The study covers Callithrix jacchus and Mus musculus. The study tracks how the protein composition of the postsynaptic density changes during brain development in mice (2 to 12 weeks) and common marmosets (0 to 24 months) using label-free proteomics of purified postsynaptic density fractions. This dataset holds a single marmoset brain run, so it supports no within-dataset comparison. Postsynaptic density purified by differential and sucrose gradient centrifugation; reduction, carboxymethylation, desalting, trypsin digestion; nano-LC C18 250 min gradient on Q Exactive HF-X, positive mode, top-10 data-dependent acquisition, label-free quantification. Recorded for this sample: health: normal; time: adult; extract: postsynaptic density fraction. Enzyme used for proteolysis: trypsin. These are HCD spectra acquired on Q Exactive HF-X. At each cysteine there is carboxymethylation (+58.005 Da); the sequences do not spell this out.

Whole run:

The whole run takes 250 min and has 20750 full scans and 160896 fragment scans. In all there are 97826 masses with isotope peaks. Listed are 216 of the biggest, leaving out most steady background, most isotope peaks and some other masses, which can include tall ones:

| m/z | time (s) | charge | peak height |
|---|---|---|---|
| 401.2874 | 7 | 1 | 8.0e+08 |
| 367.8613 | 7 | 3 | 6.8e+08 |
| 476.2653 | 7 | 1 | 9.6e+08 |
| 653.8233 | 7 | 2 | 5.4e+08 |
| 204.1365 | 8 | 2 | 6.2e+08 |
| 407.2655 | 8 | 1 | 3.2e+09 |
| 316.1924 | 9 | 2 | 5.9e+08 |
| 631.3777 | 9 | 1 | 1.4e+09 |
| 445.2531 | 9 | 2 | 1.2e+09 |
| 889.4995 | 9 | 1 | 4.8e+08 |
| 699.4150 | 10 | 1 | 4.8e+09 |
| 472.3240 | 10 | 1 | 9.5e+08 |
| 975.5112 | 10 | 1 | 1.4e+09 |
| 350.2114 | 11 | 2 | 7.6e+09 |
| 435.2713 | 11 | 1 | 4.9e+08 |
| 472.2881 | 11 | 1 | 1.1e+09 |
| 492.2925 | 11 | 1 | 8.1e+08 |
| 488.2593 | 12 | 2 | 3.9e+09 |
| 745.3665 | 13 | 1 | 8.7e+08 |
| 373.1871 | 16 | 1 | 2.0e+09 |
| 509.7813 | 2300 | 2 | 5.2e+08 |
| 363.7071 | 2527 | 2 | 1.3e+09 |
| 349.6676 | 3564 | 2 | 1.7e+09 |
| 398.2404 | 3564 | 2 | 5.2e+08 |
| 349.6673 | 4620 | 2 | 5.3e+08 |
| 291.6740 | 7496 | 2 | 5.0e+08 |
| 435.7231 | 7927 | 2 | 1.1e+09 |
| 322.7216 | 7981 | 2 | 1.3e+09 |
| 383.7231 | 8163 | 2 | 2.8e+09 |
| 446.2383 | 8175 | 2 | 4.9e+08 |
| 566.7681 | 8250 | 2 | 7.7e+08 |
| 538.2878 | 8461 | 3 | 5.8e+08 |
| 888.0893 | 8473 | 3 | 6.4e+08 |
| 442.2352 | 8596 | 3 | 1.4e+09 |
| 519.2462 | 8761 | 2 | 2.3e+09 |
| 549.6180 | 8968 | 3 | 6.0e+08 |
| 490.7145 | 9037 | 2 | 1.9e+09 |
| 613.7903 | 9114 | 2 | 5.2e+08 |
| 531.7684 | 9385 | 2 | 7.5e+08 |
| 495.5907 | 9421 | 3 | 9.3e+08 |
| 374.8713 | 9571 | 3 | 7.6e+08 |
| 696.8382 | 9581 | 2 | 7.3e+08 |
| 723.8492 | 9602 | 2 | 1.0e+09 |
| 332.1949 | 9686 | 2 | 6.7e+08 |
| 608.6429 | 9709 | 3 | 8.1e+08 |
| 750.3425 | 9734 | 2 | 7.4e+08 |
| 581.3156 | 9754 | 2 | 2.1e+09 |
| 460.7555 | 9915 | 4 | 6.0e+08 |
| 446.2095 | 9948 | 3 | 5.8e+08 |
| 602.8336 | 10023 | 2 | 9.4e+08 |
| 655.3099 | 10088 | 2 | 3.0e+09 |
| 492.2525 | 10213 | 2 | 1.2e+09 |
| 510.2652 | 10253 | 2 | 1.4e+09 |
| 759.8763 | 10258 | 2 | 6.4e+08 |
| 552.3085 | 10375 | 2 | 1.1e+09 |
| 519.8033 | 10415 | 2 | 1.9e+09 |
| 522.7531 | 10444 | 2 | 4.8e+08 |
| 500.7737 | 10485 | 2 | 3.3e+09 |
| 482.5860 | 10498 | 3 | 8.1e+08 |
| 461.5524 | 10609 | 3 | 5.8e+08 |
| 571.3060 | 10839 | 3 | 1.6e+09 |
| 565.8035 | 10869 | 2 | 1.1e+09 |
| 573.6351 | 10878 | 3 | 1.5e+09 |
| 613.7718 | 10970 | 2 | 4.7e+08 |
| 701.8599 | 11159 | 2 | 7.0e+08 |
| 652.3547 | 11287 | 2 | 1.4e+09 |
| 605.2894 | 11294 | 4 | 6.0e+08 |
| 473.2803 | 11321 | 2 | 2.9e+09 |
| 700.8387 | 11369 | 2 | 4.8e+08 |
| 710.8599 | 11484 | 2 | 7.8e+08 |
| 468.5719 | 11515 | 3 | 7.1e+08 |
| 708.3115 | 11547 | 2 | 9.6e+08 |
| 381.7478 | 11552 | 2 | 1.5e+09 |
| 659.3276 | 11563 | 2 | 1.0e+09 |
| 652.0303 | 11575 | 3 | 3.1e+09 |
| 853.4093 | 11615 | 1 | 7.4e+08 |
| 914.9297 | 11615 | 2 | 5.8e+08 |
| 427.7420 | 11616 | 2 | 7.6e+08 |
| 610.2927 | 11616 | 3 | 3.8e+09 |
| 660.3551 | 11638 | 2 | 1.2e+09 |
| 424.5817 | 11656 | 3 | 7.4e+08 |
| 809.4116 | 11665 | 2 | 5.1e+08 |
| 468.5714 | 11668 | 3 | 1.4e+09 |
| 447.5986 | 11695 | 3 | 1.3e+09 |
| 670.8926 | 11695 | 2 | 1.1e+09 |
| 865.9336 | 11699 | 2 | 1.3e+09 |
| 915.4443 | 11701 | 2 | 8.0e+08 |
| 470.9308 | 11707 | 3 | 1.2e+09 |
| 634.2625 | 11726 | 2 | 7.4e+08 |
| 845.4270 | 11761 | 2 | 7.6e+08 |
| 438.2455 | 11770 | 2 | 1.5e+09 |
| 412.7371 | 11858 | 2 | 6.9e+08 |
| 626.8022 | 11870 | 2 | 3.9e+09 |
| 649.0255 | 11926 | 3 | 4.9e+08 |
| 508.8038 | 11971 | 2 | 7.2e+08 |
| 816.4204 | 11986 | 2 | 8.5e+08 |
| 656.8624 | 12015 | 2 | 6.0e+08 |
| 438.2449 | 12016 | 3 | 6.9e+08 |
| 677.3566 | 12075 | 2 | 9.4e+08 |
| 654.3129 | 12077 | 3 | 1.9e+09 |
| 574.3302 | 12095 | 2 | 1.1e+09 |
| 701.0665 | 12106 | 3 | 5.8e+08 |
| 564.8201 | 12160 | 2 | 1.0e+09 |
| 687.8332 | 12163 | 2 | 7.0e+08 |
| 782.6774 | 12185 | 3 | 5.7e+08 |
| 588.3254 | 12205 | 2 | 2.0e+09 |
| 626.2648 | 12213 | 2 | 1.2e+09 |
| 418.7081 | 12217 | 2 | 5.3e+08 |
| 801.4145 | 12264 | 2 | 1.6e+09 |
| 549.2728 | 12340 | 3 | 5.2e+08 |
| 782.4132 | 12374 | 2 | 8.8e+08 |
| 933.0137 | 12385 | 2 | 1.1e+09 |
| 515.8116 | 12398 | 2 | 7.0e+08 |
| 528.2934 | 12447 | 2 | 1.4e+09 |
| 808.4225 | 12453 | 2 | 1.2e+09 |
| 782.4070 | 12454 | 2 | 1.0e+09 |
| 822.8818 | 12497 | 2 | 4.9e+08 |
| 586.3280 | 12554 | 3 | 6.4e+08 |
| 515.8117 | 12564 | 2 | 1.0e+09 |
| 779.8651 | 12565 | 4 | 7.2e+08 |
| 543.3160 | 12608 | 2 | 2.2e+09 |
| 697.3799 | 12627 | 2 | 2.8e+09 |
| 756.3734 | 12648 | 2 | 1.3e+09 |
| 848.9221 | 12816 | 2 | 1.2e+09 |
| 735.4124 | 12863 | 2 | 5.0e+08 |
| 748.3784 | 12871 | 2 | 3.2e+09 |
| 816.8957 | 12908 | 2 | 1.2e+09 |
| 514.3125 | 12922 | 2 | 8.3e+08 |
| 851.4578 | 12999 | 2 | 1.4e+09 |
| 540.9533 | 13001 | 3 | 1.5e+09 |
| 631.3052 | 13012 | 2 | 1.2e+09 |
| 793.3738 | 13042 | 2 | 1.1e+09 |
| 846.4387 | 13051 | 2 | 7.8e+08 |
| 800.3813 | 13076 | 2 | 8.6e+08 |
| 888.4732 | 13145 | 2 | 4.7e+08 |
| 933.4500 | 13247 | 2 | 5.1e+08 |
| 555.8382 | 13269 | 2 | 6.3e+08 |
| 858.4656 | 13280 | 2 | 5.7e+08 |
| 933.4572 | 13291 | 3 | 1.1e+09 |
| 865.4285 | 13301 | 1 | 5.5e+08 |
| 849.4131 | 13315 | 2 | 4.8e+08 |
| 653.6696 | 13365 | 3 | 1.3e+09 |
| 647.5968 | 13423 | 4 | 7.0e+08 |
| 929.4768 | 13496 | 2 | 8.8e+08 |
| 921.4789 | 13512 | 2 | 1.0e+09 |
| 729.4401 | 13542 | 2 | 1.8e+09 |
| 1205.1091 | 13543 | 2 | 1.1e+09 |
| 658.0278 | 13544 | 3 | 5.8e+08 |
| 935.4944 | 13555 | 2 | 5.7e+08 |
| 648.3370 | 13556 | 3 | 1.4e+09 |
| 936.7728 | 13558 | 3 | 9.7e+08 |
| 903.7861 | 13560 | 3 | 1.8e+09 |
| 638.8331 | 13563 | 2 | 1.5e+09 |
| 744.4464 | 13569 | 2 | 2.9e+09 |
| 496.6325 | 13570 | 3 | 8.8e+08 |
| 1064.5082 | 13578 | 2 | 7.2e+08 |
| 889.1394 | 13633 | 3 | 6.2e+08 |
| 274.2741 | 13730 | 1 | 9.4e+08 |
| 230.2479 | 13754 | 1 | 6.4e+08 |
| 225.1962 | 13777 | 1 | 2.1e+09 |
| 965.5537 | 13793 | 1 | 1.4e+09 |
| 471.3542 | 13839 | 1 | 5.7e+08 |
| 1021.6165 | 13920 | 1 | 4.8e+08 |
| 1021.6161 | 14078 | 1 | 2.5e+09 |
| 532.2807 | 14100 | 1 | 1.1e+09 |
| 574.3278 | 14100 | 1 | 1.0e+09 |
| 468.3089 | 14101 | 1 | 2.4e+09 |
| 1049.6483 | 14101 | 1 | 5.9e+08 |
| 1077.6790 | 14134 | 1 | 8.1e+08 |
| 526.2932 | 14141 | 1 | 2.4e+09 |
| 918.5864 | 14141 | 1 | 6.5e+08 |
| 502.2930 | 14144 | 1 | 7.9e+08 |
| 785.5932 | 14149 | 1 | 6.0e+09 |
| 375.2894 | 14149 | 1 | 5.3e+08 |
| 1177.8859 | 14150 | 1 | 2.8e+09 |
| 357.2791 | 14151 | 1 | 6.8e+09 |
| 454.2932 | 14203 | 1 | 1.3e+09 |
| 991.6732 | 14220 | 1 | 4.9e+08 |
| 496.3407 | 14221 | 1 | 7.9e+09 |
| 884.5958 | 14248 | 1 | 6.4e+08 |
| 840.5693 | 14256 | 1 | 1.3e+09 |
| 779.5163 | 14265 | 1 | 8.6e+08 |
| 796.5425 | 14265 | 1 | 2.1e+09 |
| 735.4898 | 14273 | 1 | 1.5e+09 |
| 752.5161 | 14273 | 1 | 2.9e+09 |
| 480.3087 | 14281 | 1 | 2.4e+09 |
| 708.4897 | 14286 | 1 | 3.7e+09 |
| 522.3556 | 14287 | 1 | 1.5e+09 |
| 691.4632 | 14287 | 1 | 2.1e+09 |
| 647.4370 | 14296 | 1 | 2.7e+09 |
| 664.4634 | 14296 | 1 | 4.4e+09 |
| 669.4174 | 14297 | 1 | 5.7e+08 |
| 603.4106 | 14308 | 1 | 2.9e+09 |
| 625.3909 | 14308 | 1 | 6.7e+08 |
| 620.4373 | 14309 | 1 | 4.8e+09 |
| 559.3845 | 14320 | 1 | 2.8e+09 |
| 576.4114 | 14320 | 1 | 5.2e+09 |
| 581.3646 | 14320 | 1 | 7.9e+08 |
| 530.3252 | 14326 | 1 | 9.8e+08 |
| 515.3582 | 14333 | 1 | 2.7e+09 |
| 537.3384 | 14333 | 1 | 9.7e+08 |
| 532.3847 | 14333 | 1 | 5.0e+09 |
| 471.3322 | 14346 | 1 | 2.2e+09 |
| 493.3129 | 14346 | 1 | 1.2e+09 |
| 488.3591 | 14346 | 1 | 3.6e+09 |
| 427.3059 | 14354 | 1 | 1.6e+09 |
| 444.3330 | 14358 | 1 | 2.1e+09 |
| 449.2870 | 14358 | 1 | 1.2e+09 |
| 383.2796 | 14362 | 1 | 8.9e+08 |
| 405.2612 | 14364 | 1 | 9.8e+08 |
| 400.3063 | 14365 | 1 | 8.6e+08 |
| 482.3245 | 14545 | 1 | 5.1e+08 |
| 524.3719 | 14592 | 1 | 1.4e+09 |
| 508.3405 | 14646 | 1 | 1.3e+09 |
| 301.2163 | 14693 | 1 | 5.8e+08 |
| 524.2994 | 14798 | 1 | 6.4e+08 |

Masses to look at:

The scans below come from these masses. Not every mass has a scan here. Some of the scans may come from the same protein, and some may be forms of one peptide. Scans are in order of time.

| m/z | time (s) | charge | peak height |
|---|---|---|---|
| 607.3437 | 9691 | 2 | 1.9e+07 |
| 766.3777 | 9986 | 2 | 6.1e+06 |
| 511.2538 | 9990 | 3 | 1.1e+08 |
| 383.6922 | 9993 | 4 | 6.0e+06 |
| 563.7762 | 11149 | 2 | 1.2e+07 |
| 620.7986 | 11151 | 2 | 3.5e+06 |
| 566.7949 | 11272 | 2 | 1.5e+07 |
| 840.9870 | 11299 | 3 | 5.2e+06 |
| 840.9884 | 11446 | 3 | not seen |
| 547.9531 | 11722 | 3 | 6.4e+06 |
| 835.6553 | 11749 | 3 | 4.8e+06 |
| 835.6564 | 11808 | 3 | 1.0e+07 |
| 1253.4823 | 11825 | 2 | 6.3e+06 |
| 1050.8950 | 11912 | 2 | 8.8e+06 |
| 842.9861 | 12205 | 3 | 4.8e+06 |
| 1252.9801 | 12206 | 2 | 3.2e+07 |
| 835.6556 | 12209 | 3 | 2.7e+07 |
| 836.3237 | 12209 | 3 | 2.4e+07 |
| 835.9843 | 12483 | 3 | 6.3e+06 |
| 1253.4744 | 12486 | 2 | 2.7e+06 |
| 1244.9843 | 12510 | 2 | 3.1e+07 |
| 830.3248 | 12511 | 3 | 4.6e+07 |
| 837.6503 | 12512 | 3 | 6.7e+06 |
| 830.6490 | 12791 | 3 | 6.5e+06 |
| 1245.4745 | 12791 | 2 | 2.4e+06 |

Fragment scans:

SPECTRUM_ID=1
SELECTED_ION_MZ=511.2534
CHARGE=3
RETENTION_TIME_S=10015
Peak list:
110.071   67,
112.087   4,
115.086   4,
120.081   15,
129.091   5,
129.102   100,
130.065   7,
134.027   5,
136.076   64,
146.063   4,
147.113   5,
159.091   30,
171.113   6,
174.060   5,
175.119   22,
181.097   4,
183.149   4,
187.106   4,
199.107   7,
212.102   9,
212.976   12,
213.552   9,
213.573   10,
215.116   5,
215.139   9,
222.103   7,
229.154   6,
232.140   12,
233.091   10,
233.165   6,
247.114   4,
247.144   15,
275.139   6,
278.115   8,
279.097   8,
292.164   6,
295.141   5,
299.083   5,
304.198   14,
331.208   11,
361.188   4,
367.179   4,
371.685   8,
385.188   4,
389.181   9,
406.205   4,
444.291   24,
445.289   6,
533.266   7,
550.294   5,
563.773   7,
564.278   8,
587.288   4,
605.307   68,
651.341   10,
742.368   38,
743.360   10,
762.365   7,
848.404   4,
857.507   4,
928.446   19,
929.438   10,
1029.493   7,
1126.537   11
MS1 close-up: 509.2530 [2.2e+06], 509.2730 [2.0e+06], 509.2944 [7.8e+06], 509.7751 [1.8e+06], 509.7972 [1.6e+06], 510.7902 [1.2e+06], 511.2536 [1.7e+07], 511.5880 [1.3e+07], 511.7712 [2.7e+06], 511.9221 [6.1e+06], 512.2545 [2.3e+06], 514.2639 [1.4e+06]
Assignments:
m/z 175.119: y1
m/z 232.140: y2
m/z 331.208: y3
m/z 444.291: y4
m/z 605.307: y5
m/z 742.368: y6
m/z 371.685: y6^2+
m/z 928.446: y7
m/z 1029.493: y8
m/z 1126.537: y9
m/z 563.773: y9^2+
m/z 292.164: b2
m/z 406.205: b3
m/z 215.116: y2-NH3
m/z 275.139: b2-NH3
m/z 389.181: b3-NH3
m/z 587.288: b5-NH3
m/z 171.113: int(PT-CO)
m/z 181.097: int(PT-H2O)
m/z 199.107: int(PT)
m/z 212.102: int(NP)
m/z 278.115: int(YN)
m/z 385.188: int(PTW)
m/z 110.071: imm. H
m/z 112.087: imm. R-NH3
m/z 136.076: imm. Y
m/z 159.091: imm. W
m/z 564.278: y9^2+ iso1
Candidates, best first:
  KYNPTWHCIVGR 0.99

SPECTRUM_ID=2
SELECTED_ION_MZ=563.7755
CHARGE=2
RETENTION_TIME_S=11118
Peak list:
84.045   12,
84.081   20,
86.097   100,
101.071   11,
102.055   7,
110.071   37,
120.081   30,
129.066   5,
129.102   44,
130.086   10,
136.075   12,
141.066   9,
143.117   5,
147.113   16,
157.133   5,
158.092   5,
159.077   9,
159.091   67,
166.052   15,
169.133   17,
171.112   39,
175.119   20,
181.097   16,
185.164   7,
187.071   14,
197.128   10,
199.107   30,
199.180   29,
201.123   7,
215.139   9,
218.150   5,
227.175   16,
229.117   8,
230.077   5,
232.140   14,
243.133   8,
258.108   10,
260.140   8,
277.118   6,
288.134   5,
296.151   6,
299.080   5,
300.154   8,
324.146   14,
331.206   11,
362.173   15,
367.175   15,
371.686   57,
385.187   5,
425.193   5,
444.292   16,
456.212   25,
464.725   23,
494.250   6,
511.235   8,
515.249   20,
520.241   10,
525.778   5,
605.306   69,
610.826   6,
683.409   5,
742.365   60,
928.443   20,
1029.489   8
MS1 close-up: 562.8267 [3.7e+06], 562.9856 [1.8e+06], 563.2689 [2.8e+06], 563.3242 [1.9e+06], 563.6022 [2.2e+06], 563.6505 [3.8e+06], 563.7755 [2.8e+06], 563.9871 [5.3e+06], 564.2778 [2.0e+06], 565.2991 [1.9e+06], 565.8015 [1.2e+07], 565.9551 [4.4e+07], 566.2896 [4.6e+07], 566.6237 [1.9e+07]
Against scan 1, the neutral mass is about 405.20 Da lighter. The peaks in common include that scan's y2, y3, y4, y5, y6, y6^2+, y7 and y8.
Assignments:
m/z 175.119: y1
m/z 232.140: y2
m/z 331.206: y3
m/z 444.292: y4
m/z 605.306: y5
m/z 742.365: y6
m/z 371.686: y6^2+
m/z 928.443: y7
m/z 464.725: y7^2+
m/z 1029.489: y8
m/z 515.249: y8^2+
m/z 199.107: b2
m/z 385.187: b3
m/z 158.092: y1-NH3
m/z 456.212: y7-NH3^2+
m/z 181.097: b2-H2O
m/z 367.175: b3-H2O
m/z 171.112: a2
m/z 260.140: int(TW-CO)
m/z 288.134: int(TW)
m/z 296.151: int(WH-CO)
m/z 299.080: int(HC)
m/z 324.146: int(WH)
m/z 425.193: int(TWH)
m/z 511.235: int(HCIV)
m/z 86.097: imm. L/I
m/z 110.071: imm. H
m/z 159.091: imm. W
Candidates, best first:
  PTWHCIVGR 0.99

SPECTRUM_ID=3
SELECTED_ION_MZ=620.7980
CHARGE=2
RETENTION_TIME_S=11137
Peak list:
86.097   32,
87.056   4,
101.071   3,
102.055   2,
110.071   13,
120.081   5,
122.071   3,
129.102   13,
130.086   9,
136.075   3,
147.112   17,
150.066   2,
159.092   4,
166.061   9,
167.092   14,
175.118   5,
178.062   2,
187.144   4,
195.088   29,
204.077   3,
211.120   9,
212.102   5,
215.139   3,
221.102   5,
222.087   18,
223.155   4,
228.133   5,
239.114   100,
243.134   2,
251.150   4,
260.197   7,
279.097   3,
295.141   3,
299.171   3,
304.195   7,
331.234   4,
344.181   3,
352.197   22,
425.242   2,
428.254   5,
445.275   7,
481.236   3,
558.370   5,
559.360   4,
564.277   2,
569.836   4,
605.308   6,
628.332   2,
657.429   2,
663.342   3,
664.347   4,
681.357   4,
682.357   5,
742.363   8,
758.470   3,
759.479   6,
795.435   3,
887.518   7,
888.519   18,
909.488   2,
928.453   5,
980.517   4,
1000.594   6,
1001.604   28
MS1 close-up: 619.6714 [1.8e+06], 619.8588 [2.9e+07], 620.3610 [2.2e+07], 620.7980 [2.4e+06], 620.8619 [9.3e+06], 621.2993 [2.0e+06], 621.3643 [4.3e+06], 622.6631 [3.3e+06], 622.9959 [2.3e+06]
Against scan 2, the neutral mass is about 114.05 Da heavier. The two peak together, so the shorter may have broken off the longer in the ion source. Shared peaks include scan 2's y1, y5 and y6.
Assignments:
m/z 175.118: y1
m/z 605.308: y5
m/z 742.363: y6
m/z 212.102: b2
m/z 295.141: b3-H2O
m/z 87.056: a1
m/z 86.097: imm. L/I
m/z 110.071: imm. H
m/z 159.092: imm. W
Candidates, best first:
  NPTWHCIVGR 0.80

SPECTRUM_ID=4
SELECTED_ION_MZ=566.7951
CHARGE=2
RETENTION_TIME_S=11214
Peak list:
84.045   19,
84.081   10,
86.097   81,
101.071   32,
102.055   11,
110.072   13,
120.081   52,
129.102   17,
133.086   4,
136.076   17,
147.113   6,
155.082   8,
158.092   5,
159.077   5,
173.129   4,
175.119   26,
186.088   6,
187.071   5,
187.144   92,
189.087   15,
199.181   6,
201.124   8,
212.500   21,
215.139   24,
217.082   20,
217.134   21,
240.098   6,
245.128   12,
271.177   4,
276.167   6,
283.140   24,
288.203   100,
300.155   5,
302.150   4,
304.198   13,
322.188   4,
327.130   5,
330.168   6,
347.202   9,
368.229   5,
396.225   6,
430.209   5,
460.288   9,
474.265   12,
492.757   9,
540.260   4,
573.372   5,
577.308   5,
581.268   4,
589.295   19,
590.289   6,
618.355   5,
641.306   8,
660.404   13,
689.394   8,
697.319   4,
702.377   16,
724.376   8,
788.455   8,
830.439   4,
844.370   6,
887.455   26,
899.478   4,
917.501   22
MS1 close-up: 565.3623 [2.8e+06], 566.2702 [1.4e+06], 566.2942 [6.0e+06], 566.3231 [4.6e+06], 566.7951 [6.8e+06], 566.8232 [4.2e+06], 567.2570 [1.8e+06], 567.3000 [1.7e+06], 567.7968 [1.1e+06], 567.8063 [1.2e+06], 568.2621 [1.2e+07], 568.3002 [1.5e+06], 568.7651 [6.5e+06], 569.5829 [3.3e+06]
Assignments: no assignments
Candidates, best first: no peptide assigned
Seems to contain ions of: TIEQSLLATR [z=2] - y1 175.119, b2 215.139, y2 276.167, y3 347.202, y4 460.288, y5 573.372, y6 660.404, y8 917.501

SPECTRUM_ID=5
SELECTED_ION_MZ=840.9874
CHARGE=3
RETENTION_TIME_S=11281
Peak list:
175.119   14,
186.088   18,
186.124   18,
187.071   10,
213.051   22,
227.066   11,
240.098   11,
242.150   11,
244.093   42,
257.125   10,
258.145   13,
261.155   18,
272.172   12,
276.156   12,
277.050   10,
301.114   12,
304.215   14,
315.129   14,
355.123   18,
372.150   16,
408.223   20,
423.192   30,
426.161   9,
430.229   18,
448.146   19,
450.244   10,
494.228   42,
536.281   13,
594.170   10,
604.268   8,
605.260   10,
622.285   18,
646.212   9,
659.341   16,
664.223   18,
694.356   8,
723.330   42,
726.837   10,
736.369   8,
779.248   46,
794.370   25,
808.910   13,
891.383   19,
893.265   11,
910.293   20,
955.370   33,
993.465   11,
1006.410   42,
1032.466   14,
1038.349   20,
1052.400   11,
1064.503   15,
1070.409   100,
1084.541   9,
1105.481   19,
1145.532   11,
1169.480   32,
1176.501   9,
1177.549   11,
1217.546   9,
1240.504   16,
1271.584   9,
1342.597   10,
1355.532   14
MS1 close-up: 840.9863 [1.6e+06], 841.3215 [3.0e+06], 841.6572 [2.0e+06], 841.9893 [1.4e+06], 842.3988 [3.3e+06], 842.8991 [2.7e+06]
Assignments:
m/z 276.156: y2
m/z 423.192: y3
m/z 494.228: y4
m/z 622.285: y5
m/z 723.330: y6
m/z 794.370: y7
m/z 955.370: y8
m/z 1070.409: y9
m/z 1169.480: y10
m/z 1240.504: y11
m/z 1355.532: y12
m/z 186.088: b2
m/z 301.114: b3
m/z 448.146: b4
m/z 664.223: b6
m/z 779.248: b7
m/z 910.293: b8
m/z 1038.349: b9
m/z 258.145: y2-H2O
m/z 430.229: y4-CH4SO
m/z 604.268: y5-H2O
m/z 605.260: y5-NH3
m/z 891.383: y8-CH4SO
m/z 1006.410: y9-CH4SO
m/z 1052.400: y9-H2O
m/z 1105.481: y10-CH4SO
m/z 646.212: b6-H2O
m/z 893.265: b8-NH3
m/z 187.071: int(AD)
m/z 244.093: int(QD)
m/z 257.125: int(QQ)
m/z 277.050: int(DC)
m/z 315.129: int(QDA)
m/z 372.150: int(QQD)
Candidates, best first:
  NADM[Oxidation]SEDMQQDAVDCATQAM[Oxidation]EK 0.99

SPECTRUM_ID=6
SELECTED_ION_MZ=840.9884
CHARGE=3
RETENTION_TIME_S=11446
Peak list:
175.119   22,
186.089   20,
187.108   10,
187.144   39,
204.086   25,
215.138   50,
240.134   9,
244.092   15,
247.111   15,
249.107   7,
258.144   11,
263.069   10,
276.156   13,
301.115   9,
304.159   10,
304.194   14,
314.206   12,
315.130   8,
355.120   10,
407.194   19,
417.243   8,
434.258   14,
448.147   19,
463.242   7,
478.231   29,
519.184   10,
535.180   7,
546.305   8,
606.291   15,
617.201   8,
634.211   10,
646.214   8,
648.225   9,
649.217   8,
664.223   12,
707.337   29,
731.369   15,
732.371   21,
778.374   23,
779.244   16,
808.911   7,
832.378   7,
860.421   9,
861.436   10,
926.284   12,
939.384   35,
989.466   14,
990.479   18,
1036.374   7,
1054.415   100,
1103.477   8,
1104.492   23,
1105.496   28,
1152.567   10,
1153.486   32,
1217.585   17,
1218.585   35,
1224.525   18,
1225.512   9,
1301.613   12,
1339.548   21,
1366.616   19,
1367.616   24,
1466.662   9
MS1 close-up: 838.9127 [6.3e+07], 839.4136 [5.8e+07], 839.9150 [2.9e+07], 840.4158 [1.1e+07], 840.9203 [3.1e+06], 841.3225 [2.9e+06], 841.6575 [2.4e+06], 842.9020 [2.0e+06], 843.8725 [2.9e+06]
The same precursor as scan 5, but 3 min later. A modification may sit on another residue here, which would move the fragments between the two sites. Shared peaks include that scan's b2, b3, b4, b6, b7 and y2.
Assignments:
m/z 276.156: y2
m/z 407.194: y3
m/z 478.231: y4
m/z 606.291: y5
m/z 707.337: y6
m/z 778.374: y7
m/z 939.384: y8
m/z 1054.415: y9
m/z 1153.486: y10
m/z 1224.525: y11
m/z 1339.548: y12
m/z 186.089: b2
m/z 301.115: b3
m/z 448.147: b4
m/z 535.180: b5
m/z 664.223: b6
m/z 779.244: b7
m/z 926.284: b8
m/z 258.144: y2-H2O
m/z 646.214: b6-H2O
m/z 244.092: int(QD)
m/z 263.069: int(DM[Oxidation])
m/z 315.130: int(QDA)
m/z 519.184: int(DM[Oxidation]QQ)
Candidates, best first:
  NADM[Oxidation]SEDM[Oxidation]QQDAVDCATQAMEK 0.99

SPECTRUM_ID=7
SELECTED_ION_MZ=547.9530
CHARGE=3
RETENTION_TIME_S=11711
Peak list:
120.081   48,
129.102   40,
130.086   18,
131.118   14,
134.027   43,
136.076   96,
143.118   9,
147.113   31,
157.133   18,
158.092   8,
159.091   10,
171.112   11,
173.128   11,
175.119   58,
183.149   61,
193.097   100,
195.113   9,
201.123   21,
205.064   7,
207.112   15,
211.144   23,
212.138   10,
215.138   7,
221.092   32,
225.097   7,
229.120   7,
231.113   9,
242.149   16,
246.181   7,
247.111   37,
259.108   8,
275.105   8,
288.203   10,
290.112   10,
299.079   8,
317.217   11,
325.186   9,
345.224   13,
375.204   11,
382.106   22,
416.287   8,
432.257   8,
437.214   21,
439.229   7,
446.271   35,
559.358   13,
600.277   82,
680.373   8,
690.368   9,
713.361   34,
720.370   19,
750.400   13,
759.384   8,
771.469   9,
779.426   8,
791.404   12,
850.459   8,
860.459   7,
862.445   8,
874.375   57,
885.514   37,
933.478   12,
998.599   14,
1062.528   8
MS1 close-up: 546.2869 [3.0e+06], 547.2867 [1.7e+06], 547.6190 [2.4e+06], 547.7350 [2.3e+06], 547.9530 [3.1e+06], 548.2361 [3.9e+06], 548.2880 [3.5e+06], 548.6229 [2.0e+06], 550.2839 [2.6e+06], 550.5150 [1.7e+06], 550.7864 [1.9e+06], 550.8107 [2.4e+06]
Assignments: no assignments
Candidates, best first: unassigned

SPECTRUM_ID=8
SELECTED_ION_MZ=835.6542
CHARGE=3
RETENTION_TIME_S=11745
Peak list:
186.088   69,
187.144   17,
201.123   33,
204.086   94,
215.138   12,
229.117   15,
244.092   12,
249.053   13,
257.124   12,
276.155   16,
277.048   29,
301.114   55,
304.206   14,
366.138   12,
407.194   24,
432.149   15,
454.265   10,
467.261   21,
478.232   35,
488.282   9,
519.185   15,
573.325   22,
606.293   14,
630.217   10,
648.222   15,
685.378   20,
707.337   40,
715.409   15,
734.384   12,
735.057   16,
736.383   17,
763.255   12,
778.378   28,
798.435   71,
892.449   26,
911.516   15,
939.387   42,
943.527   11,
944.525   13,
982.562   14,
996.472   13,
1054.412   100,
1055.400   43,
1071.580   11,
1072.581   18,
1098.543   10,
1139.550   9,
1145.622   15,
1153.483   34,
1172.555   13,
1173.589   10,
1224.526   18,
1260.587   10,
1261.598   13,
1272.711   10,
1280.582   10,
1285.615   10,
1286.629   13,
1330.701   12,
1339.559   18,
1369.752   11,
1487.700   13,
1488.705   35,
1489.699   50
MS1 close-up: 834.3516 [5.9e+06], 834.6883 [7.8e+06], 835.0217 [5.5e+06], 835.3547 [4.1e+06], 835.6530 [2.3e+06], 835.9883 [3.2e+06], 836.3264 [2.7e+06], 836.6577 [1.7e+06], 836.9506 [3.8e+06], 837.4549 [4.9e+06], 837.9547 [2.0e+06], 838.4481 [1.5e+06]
Relative to scan 5, the neutral mass is about 16.00 Da lighter. Shared peaks include scan 5's b2, b3 and y2. Moved by the same mass: that scan's b4 to 432.149, b6 to 648.222, b7 to 763.255, y3 to 407.194, y4 to 478.232.
Assignments:
m/z 276.155: y2
m/z 407.194: y3
m/z 478.232: y4
m/z 606.293: y5
m/z 707.337: y6
m/z 778.378: y7
m/z 939.387: y8
m/z 1054.412: y9
m/z 1153.483: y10
m/z 1224.526: y11
m/z 1339.559: y12
m/z 186.088: b2
m/z 301.114: b3
m/z 432.149: b4
m/z 519.185: b5
m/z 648.222: b6
m/z 763.255: b7
m/z 630.217: b6-H2O
Candidates, best first:
  NADMSEDM[Oxidation]QQDAVDCATQAMEK 0.99

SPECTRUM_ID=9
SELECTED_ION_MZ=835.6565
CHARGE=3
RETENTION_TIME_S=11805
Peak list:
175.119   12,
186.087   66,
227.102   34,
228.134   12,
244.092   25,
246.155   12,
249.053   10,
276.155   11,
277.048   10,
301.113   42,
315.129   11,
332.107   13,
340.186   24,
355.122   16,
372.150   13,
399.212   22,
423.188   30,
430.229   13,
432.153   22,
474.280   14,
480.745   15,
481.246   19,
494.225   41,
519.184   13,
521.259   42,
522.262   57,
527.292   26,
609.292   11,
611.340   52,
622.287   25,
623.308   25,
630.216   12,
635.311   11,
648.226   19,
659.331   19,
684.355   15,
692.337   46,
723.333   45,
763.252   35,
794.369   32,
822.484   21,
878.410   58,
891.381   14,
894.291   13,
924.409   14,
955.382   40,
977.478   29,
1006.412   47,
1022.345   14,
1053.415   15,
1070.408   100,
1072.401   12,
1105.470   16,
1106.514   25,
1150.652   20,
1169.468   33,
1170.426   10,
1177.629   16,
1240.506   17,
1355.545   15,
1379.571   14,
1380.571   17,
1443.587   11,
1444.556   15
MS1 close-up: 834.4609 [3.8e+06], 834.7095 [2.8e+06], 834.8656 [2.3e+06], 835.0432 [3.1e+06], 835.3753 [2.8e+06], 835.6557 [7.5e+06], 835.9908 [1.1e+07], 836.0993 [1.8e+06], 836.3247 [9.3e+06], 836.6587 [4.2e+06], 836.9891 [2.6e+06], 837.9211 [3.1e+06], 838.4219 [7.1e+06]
Same precursor as scan 8. A modification may sit on another residue here, which would move the fragments between the two sites. Shared peaks include scan 8's b2, b3, b4, b5, b6, b7 and y2.
Assignments:
m/z 276.155: y2
m/z 423.188: y3
m/z 494.225: y4
m/z 622.287: y5
m/z 723.333: y6
m/z 794.369: y7
m/z 955.382: y8
m/z 1070.408: y9
m/z 1169.468: y10
m/z 1240.506: y11
m/z 1355.545: y12
m/z 186.087: b2
m/z 301.113: b3
m/z 432.153: b4
m/z 519.184: b5
m/z 648.226: b6
m/z 763.252: b7
m/z 894.291: b8
m/z 1022.345: b9
m/z 430.229: y4-CH4SO
m/z 659.331: y6-CH4SO
m/z 891.381: y8-CH4SO
m/z 1006.412: y9-CH4SO
m/z 1105.470: y10-CH4SO
m/z 630.216: b6-H2O
m/z 244.092: int(QD)
m/z 249.053: int(DC-CO)
m/z 277.048: int(DC)
m/z 315.129: int(QDA)
m/z 332.107: int(SED)
m/z 372.150: int(QQD)
Candidates, best first:
  NADMSEDMQQDAVDCATQAM[Oxidation]EK 0.99
Likely also present: SSDSWEVWGSASTNR [z=2] - y1 175.119, y6 635.311, y8 878.410, y9 977.478, y10 1106.514, b13 1380.571

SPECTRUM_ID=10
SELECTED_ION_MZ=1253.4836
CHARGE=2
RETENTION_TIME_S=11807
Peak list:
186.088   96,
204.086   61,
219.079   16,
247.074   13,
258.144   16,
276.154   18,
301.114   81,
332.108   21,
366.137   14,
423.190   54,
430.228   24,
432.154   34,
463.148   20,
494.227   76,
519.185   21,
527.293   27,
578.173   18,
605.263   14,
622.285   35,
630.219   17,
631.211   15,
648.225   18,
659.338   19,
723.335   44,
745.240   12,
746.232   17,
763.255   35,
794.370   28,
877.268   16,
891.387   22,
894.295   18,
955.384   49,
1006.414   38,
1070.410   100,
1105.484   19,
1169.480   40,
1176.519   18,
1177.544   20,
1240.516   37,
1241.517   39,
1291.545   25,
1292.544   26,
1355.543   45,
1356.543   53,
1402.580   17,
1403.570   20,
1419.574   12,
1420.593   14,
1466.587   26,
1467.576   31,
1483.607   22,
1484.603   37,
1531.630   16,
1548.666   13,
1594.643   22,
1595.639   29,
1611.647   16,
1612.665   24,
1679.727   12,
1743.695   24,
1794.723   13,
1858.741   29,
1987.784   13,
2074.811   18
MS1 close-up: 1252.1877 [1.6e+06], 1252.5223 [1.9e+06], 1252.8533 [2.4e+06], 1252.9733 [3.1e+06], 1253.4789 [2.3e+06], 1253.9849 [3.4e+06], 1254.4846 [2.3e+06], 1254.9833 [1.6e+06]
Assignments:
m/z 276.154: y2
m/z 423.190: y3
m/z 494.227: y4
m/z 622.285: y5
m/z 723.335: y6
m/z 794.370: y7
m/z 955.384: y8
m/z 1070.410: y9
m/z 1169.480: y10
m/z 1240.516: y11
m/z 1355.543: y12
m/z 1483.607: y13
m/z 1611.647: y14
m/z 186.088: b2
m/z 301.114: b3
m/z 432.154: b4
m/z 519.185: b5
m/z 648.225: b6
m/z 763.255: b7
m/z 894.295: b8
m/z 258.144: y2-H2O
m/z 430.228: y4-CH4SO
m/z 605.263: y5-NH3
m/z 659.338: y6-CH4SO
m/z 891.387: y8-CH4SO
m/z 1006.414: y9-CH4SO
m/z 1105.484: y10-CH4SO
m/z 1176.519: y11-CH4SO
m/z 1291.545: y12-CH4SO
m/z 1466.587: y13-NH3
m/z 1594.643: y14-NH3
m/z 630.219: b6-H2O
m/z 745.240: b7-H2O
m/z 746.232: b7-NH3
m/z 877.268: b8-NH3
m/z 219.079: int(MS)
m/z 247.074: int(DM)
m/z 332.108: int(SED)
m/z 463.148: int(DMSE)
m/z 1241.517: y11 iso1
m/z 1292.544: y12-CH4SO iso1
m/z 1356.543: y12 iso1
m/z 1484.603: y13 iso1
m/z 1595.639: y14-NH3 iso1
Candidates, best first:
  NADMSEDMQQDAVDCATQAM[Oxidation]EK picked at isotope +1 0.98

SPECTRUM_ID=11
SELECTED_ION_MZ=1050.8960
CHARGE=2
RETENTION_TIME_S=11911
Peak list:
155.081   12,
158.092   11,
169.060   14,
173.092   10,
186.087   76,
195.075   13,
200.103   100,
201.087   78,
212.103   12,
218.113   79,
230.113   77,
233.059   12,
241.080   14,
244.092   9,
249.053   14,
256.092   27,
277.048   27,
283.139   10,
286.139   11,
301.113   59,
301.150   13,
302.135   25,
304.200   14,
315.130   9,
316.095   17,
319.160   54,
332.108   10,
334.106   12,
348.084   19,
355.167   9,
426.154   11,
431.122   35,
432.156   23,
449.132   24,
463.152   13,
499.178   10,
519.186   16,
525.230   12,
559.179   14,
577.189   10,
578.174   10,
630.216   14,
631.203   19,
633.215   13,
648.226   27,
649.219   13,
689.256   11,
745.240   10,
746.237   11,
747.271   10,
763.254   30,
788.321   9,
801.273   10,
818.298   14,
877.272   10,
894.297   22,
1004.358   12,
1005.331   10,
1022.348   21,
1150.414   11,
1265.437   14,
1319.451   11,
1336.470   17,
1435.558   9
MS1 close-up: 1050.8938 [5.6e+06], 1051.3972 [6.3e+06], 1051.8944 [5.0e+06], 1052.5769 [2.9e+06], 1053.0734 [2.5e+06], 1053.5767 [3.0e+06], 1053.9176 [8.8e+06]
Relative to scan 8, the neutral mass is about 404.16 Da lighter. Recurring here: scan 8's b2, b3, b4, b5, b6 and b7.
Assignments:
m/z 218.113: y2
m/z 319.160: y3
m/z 186.087: b2
m/z 301.113: b3
m/z 432.156: b4
m/z 519.186: b5
m/z 648.226: b6
m/z 763.254: b7
m/z 894.297: b8
m/z 1022.348: b9
m/z 1150.414: b10
m/z 1265.437: b11
m/z 1336.470: b12
m/z 1435.558: b13
m/z 200.103: y2-H2O
m/z 201.087: y2-NH3
m/z 301.150: y3-H2O
m/z 302.135: y3-NH3
m/z 649.219: y6-NH3
m/z 169.060: b2-NH3
m/z 630.216: b6-H2O
m/z 631.203: b6-NH3
m/z 745.240: b7-H2O
m/z 746.237: b7-NH3
m/z 877.272: b8-NH3
m/z 1005.331: b9-NH3
m/z 1319.451: b12-NH3
m/z 158.092: a2
m/z 155.081: int(AT-H2O)
m/z 173.092: int(AT)
m/z 212.103: int(TQ-H2O)
m/z 230.113: int(TQ)
m/z 233.059: int(CA)
m/z 244.092: int(QD)
m/z 249.053: int(DC-CO)
m/z 277.048: int(DC)
m/z 286.139: int(DAV)
m/z 315.130: int(QDA)
m/z 316.095: int(DMS-H2O)
m/z 332.108: int(SED)
m/z 334.106: int(DMS)
m/z 348.084: int(DCA)
m/z 449.132: int(DCAT)
Candidates, best first:
  NADMSEDMQQDAVDCATQA 0.99

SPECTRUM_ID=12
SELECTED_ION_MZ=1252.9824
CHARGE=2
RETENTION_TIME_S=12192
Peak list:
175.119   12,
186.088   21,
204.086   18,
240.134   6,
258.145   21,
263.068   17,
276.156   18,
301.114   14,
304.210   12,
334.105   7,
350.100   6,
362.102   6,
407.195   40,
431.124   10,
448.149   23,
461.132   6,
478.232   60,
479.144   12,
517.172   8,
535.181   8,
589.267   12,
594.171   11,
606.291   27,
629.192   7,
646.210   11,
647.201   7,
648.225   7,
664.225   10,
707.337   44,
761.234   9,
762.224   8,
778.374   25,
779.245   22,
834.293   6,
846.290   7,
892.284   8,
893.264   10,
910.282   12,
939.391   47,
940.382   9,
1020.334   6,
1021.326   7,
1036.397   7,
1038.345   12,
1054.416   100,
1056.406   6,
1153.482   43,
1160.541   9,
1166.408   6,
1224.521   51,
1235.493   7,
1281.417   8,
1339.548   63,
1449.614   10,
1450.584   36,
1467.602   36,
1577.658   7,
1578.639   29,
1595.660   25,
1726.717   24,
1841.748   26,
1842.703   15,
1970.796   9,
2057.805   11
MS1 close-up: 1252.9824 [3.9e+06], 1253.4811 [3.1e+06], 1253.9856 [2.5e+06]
The same neutral mass as scan 9, in a different charge state, but 6 min later. A modification may sit on another residue here, which would move the fragments between the two sites. The peaks in common include that scan's b2, b3 and y2.
Assignments:
m/z 276.156: y2
m/z 407.195: y3
m/z 478.232: y4
m/z 606.291: y5
m/z 707.337: y6
m/z 778.374: y7
m/z 939.391: y8
m/z 1054.416: y9
m/z 1153.482: y10
m/z 1224.521: y11
m/z 1339.548: y12
m/z 1467.602: y13
m/z 1595.660: y14
m/z 1726.717: y15
m/z 1841.748: y16
m/z 2057.805: y18
m/z 186.088: b2
m/z 301.114: b3
m/z 448.149: b4
m/z 535.181: b5
m/z 664.225: b6
m/z 779.245: b7
m/z 910.282: b8
m/z 1038.345: b9
m/z 1166.408: b10
m/z 258.145: y2-H2O
m/z 589.267: y5-NH3
m/z 1036.397: y9-H2O
m/z 1450.584: y13-NH3
m/z 1577.658: y14-H2O
m/z 1578.639: y14-NH3
m/z 431.124: b4-NH3
m/z 517.172: b5-H2O
m/z 646.210: b6-H2O
m/z 647.201: b6-NH3
m/z 761.234: b7-H2O
m/z 762.224: b7-NH3
m/z 846.290: b8-CH4SO
m/z 892.284: b8-H2O
m/z 893.264: b8-NH3
m/z 1020.334: b9-H2O
m/z 1021.326: b9-NH3
m/z 263.068: int(DM[Oxidation])
m/z 334.105: int(ADM[Oxidation])
m/z 350.100: int(DM[Oxidation]S)
m/z 479.144: int(DM[Oxidation]SE)
Candidates, best first:
  NADM[Oxidation]SEDMQQDAVDCATQAMEK 0.99

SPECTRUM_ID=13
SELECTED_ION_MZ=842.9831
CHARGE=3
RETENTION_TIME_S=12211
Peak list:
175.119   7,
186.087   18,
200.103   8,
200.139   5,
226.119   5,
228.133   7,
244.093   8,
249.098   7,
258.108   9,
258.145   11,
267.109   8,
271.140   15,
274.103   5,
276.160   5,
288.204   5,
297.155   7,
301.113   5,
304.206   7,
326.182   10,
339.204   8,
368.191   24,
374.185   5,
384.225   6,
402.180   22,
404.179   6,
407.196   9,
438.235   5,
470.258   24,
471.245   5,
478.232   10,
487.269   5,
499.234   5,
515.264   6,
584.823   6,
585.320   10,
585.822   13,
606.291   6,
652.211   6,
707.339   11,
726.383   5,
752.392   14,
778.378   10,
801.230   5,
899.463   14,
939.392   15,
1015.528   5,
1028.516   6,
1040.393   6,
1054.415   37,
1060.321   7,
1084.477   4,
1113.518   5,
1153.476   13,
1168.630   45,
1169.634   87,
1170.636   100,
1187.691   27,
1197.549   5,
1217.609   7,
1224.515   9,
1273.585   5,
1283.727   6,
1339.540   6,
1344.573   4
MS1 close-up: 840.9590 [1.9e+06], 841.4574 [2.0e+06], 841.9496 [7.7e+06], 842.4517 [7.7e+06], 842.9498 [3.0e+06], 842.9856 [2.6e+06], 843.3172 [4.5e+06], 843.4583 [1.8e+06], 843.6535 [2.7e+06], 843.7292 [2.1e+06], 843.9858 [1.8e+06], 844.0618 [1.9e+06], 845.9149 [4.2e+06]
Relative to scan 6, the neutral mass is about 5.98 Da heavier. The peaks in common include scan 6's y5, y6, y7, y8, y9, y10, y11 and y12.
Assignments:
m/z 276.160: y2
m/z 407.196: y3
m/z 478.232: y4
m/z 606.291: y5
m/z 707.339: y6
m/z 778.378: y7
m/z 939.392: y8
m/z 1054.415: y9
m/z 1153.476: y10
m/z 1224.515: y11
m/z 1339.540: y12
m/z 1040.393: y18^2+
m/z 186.087: b2
m/z 301.113: b3
m/z 801.230: b7
m/z 1060.321: b9
m/z 258.145: y2-H2O
Candidates, best first:
  NADM[Oxidation]SEDMQQDAVDCATQAMEK, carrying a sodium ion in place of a proton (+21.982 Da) at an undetermined site 0.85

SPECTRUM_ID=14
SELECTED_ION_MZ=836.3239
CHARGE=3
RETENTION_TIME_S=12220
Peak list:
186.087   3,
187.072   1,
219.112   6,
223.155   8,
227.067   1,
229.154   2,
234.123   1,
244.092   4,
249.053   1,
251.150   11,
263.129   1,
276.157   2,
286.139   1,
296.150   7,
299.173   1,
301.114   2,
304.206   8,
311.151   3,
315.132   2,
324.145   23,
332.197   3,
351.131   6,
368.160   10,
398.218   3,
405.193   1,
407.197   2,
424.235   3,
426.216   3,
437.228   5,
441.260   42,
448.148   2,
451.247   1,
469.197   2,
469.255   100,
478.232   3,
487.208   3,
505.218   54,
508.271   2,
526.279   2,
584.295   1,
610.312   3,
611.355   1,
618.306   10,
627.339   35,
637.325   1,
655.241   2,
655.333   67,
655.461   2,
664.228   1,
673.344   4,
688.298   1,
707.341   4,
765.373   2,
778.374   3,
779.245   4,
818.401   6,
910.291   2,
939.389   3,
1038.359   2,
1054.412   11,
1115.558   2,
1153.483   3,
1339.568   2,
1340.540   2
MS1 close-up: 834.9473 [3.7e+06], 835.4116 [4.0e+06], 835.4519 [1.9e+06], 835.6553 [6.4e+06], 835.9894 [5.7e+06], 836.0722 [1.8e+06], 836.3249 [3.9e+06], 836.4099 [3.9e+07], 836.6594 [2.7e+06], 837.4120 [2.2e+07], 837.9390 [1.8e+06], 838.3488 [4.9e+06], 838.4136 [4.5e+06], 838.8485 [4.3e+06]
Assignments:
m/z 276.157: y2
m/z 407.197: y3
m/z 478.232: y4
m/z 707.341: y6
m/z 778.374: y7
m/z 939.389: y8
m/z 1054.412: y9
m/z 1153.483: y10
m/z 1339.568: y12
m/z 186.087: b2
m/z 301.114: b3
m/z 448.148: b4
m/z 664.228: b6
m/z 779.245: b7
m/z 910.291: b8
m/z 1038.359: b9
Candidates, best first:
  NADM[Oxidation]SEDMQQDAVDCATQAMEK picked at isotope +2 0.90

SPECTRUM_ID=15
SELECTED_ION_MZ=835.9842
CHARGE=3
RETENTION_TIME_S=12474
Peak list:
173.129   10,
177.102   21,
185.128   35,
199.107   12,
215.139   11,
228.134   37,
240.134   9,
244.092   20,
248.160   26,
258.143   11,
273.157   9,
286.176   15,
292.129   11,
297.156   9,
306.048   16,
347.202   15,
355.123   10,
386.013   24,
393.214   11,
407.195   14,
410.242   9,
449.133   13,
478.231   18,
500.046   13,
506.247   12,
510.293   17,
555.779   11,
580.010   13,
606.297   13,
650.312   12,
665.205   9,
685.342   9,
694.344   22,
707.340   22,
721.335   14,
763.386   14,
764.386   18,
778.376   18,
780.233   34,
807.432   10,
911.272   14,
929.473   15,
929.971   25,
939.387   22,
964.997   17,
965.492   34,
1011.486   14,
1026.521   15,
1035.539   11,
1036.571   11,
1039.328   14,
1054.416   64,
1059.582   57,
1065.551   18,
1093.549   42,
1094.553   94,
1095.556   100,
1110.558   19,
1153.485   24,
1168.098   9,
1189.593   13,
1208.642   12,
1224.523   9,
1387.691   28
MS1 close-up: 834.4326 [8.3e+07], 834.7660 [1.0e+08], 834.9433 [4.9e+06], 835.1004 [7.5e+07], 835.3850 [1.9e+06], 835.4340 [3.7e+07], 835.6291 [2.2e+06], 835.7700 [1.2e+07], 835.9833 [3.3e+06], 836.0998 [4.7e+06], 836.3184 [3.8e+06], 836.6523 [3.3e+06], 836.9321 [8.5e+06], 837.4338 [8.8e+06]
Compared with scan 12, this peptide measures about 0.98 Da heavier. The peaks in common include that scan's y4, y5, y6, y7, y8, y9, y10 and y11. Shifted by that mass: scan 12's b4 to 449.133, b6 to 665.205, b7 to 780.233, b8 to 911.272, b9 to 1039.328.
Assignments:
m/z 407.195: y3
m/z 478.231: y4
m/z 606.297: y5
m/z 707.340: y6
m/z 778.376: y7
m/z 939.387: y8
m/z 1054.416: y9
m/z 1153.485: y10
m/z 1224.523: y11
m/z 449.133: b4
m/z 665.205: b6
m/z 780.233: b7
m/z 911.272: b8
m/z 1039.328: b9
m/z 258.143: y2-H2O
Candidates, best first:
  N[Deamidated]ADM[Oxidation]SEDMQQDAVDCATQAMEK 0.95

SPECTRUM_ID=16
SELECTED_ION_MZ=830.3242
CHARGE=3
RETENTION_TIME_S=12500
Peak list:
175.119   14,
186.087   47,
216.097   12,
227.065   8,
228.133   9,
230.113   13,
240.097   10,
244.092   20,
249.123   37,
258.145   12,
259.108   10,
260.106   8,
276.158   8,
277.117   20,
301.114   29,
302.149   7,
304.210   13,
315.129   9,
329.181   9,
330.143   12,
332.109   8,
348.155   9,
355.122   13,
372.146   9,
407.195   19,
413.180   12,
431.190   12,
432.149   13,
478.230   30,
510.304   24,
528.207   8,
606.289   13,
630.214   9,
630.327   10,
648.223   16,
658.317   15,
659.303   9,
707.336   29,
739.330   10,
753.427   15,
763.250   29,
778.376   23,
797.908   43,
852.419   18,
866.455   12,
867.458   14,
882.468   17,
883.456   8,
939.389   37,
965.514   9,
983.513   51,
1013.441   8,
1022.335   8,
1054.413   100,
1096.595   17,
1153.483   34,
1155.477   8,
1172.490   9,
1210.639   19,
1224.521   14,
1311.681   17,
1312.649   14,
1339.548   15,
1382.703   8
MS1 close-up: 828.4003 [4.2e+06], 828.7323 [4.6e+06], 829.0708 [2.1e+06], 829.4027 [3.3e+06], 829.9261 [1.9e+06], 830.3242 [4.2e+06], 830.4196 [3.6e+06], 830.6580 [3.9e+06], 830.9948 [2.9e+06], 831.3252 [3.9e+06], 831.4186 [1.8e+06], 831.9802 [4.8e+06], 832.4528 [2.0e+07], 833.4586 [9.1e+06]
Relative to scan 8, this peptide measures about 15.99 Da lighter. The peaks in common include that scan's y5, y6, y7, y8, y9, y10, y11 and y12.
Assignments:
m/z 276.158: y2
m/z 407.195: y3
m/z 478.230: y4
m/z 606.289: y5
m/z 707.336: y6
m/z 778.376: y7
m/z 939.389: y8
m/z 1054.413: y9
m/z 1153.483: y10
m/z 1224.521: y11
m/z 1339.548: y12
m/z 186.087: b2
m/z 301.114: b3
m/z 432.149: b4
m/z 648.223: b6
m/z 763.250: b7
m/z 258.145: y2-H2O
m/z 630.214: b6-H2O
m/z 216.097: int(QD-CO)
m/z 230.113: int(TQ)
m/z 244.092: int(QD)
m/z 260.106: int(MQ)
m/z 315.129: int(QDA)
m/z 332.109: int(SED)
Candidates, best first:
  NADMSEDMQQDAVDCATQAMEK 0.99

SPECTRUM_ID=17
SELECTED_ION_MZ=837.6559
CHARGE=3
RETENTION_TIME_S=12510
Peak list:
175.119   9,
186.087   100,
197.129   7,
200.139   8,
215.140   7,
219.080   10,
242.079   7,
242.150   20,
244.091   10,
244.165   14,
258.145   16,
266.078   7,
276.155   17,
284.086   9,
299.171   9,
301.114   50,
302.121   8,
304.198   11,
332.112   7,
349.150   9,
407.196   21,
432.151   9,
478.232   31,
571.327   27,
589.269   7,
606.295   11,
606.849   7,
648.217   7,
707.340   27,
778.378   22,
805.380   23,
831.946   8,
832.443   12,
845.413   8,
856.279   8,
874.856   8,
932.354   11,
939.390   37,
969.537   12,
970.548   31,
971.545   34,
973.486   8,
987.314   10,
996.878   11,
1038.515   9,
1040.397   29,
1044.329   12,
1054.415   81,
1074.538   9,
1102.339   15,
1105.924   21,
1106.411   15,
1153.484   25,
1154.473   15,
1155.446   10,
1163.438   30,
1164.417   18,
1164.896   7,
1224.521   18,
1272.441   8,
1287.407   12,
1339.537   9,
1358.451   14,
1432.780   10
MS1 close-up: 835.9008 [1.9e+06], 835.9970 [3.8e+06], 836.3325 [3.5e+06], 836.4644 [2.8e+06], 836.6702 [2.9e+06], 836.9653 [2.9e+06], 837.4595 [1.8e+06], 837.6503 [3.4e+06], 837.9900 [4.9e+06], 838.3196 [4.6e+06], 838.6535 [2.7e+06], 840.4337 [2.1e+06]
Compared with scan 13, this peptide measures about 15.98 Da lighter. Shared peaks include scan 13's y6, y7, y8, y9, y10, y11, y12 and y18^2+. Shifted by that mass: that scan's b9 to 1044.329.
Assignments:
m/z 276.155: y2
m/z 407.196: y3
m/z 478.232: y4
m/z 606.295: y5
m/z 707.340: y6
m/z 778.378: y7
m/z 939.390: y8
m/z 1054.415: y9
m/z 1153.484: y10
m/z 1224.521: y11
m/z 1339.537: y12
m/z 932.354: y16^2+
m/z 996.878: y17^2+
m/z 1040.397: y18^2+
m/z 1105.924: y19^2+
m/z 1163.438: y20^2+
m/z 186.087: b2
m/z 301.114: b3
m/z 432.151: b4
m/z 648.217: b6
m/z 1044.329: b9
m/z 1287.407: b11
m/z 1358.451: b12
m/z 258.145: y2-H2O
m/z 589.269: y5-NH3
m/z 284.086: b3-NH3
m/z 219.080: int(MS)
m/z 244.091: int(QD)
Candidates, best first:
  NADMSEDMQQDAVDCATQAMEK + a sodium ion in place of a proton (+21.982 Da) (site open) 0.90

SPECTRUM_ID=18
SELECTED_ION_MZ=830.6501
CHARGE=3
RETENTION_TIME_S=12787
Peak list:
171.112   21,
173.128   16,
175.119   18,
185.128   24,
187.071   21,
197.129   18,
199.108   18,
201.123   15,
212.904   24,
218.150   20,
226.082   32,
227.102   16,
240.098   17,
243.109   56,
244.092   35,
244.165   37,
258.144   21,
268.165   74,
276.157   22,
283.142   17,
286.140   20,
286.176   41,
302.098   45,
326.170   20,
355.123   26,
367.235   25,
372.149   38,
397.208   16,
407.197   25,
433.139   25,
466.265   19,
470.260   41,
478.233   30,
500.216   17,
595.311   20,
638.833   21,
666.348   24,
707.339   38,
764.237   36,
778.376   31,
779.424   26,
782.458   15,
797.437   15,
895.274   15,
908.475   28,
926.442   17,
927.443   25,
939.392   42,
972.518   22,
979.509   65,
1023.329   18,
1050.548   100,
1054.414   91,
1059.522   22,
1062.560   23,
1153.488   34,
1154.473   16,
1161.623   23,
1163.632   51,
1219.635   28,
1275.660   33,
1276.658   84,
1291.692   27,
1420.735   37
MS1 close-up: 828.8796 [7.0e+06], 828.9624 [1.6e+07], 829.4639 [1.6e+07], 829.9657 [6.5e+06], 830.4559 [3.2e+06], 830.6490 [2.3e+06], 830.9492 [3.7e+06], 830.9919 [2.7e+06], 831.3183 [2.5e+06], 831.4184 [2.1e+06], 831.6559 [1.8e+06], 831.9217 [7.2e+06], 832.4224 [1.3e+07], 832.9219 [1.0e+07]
Against scan 16, this peptide measures about 0.98 Da heavier. The peaks in common include scan 16's y2, y3, y4, y6, y7, y8, y9 and y10. Shifted by that mass: that scan's b2 to 187.071, b3 to 302.098, b7 to 764.237.
Assignments:
m/z 276.157: y2
m/z 407.197: y3
m/z 478.233: y4
m/z 707.339: y6
m/z 778.376: y7
m/z 939.392: y8
m/z 1054.414: y9
m/z 1153.488: y10
m/z 187.071: b2
m/z 302.098: b3
m/z 433.139: b4
m/z 764.237: b7
m/z 895.274: b8
m/z 1023.329: b9
m/z 258.144: y2-H2O
m/z 286.140: int(DAV)
m/z 372.149: int(QQD)
Candidates, best first:
  N[Deamidated]ADMSEDMQQDAVDCATQAMEK 0.98

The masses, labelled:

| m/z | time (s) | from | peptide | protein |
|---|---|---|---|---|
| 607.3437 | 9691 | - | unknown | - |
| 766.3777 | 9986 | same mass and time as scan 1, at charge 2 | KYNPTWHCIVGR | Dynll2 (or a close relative) |
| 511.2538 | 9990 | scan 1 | KYNPTWHCIVGR | Dynll2 (or a close relative) |
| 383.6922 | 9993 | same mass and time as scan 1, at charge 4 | KYNPTWHCIVGR | Dynll2 (or a close relative) |
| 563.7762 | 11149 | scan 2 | PTWHCIVGR | Dynll2 (or a close relative) |
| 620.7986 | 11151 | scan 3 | NPTWHCIVGR (uncertain) | Dynll2 (or a close relative), if the peptide is right |
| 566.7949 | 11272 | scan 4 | unknown | - |
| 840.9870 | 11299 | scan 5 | NADM[Oxidation]SEDMQQDAVDCATQAM[Oxidation]EK | Dynll2 |
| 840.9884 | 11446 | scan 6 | NADM[Oxidation]SEDM[Oxidation]QQDAVDCATQAMEK | Dynll2 |
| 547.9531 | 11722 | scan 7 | unknown | - |
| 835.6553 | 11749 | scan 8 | NADMSEDM[Oxidation]QQDAVDCATQAMEK | Dynll2 |
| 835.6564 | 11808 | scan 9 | NADMSEDMQQDAVDCATQAM[Oxidation]EK | Dynll2 |
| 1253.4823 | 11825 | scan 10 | NADMSEDMQQDAVDCATQAM[Oxidation]EK picked at isotope +1 | Dynll2 |
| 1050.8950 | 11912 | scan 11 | NADMSEDMQQDAVDCATQA | Dynll2 |
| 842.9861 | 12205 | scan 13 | NADM[Oxidation]SEDMQQDAVDCATQAMEK and a sodium ion in place of a proton (+21.982 Da), position not fixed by the fragments | Dynll2 |
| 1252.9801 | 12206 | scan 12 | NADM[Oxidation]SEDMQQDAVDCATQAMEK | Dynll2 |
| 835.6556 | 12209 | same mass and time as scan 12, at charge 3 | NADM[Oxidation]SEDMQQDAVDCATQAMEK | Dynll2 |
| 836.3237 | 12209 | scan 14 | NADM[Oxidation]SEDMQQDAVDCATQAMEK picked at isotope +2 | Dynll2 |
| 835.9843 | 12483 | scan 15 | N[Deamidated]ADM[Oxidation]SEDMQQDAVDCATQAMEK | Dynll2 |
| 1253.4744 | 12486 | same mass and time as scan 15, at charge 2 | N[Deamidated]ADM[Oxidation]SEDMQQDAVDCATQAMEK | Dynll2 |
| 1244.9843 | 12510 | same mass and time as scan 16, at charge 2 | NADMSEDMQQDAVDCATQAMEK | Dynll2 |
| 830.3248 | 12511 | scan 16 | NADMSEDMQQDAVDCATQAMEK | Dynll2 |
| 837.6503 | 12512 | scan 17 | NADMSEDMQQDAVDCATQAMEK with a sodium ion in place of a proton (+21.982 Da) (unlocalised) | Dynll2 |
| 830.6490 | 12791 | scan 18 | N[Deamidated]ADMSEDMQQDAVDCATQAMEK | Dynll2 |
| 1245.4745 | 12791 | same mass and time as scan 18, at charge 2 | N[Deamidated]ADMSEDMQQDAVDCATQAMEK | Dynll2 |

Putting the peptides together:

- Scans 1, 2, 5, 6, 8, 9, 10, 11, 12, 13, 14, 15, 16, 17 and 18: 4 peptides of Dynein light chain 2, cytoplasmic (Dynll2, Q9D0M5, Mus musculus). These scans cover residues 10-31 and 49-60 of its 89 residues. 2 of the peptides could also come from a close relative. Scan 3 may belong here too.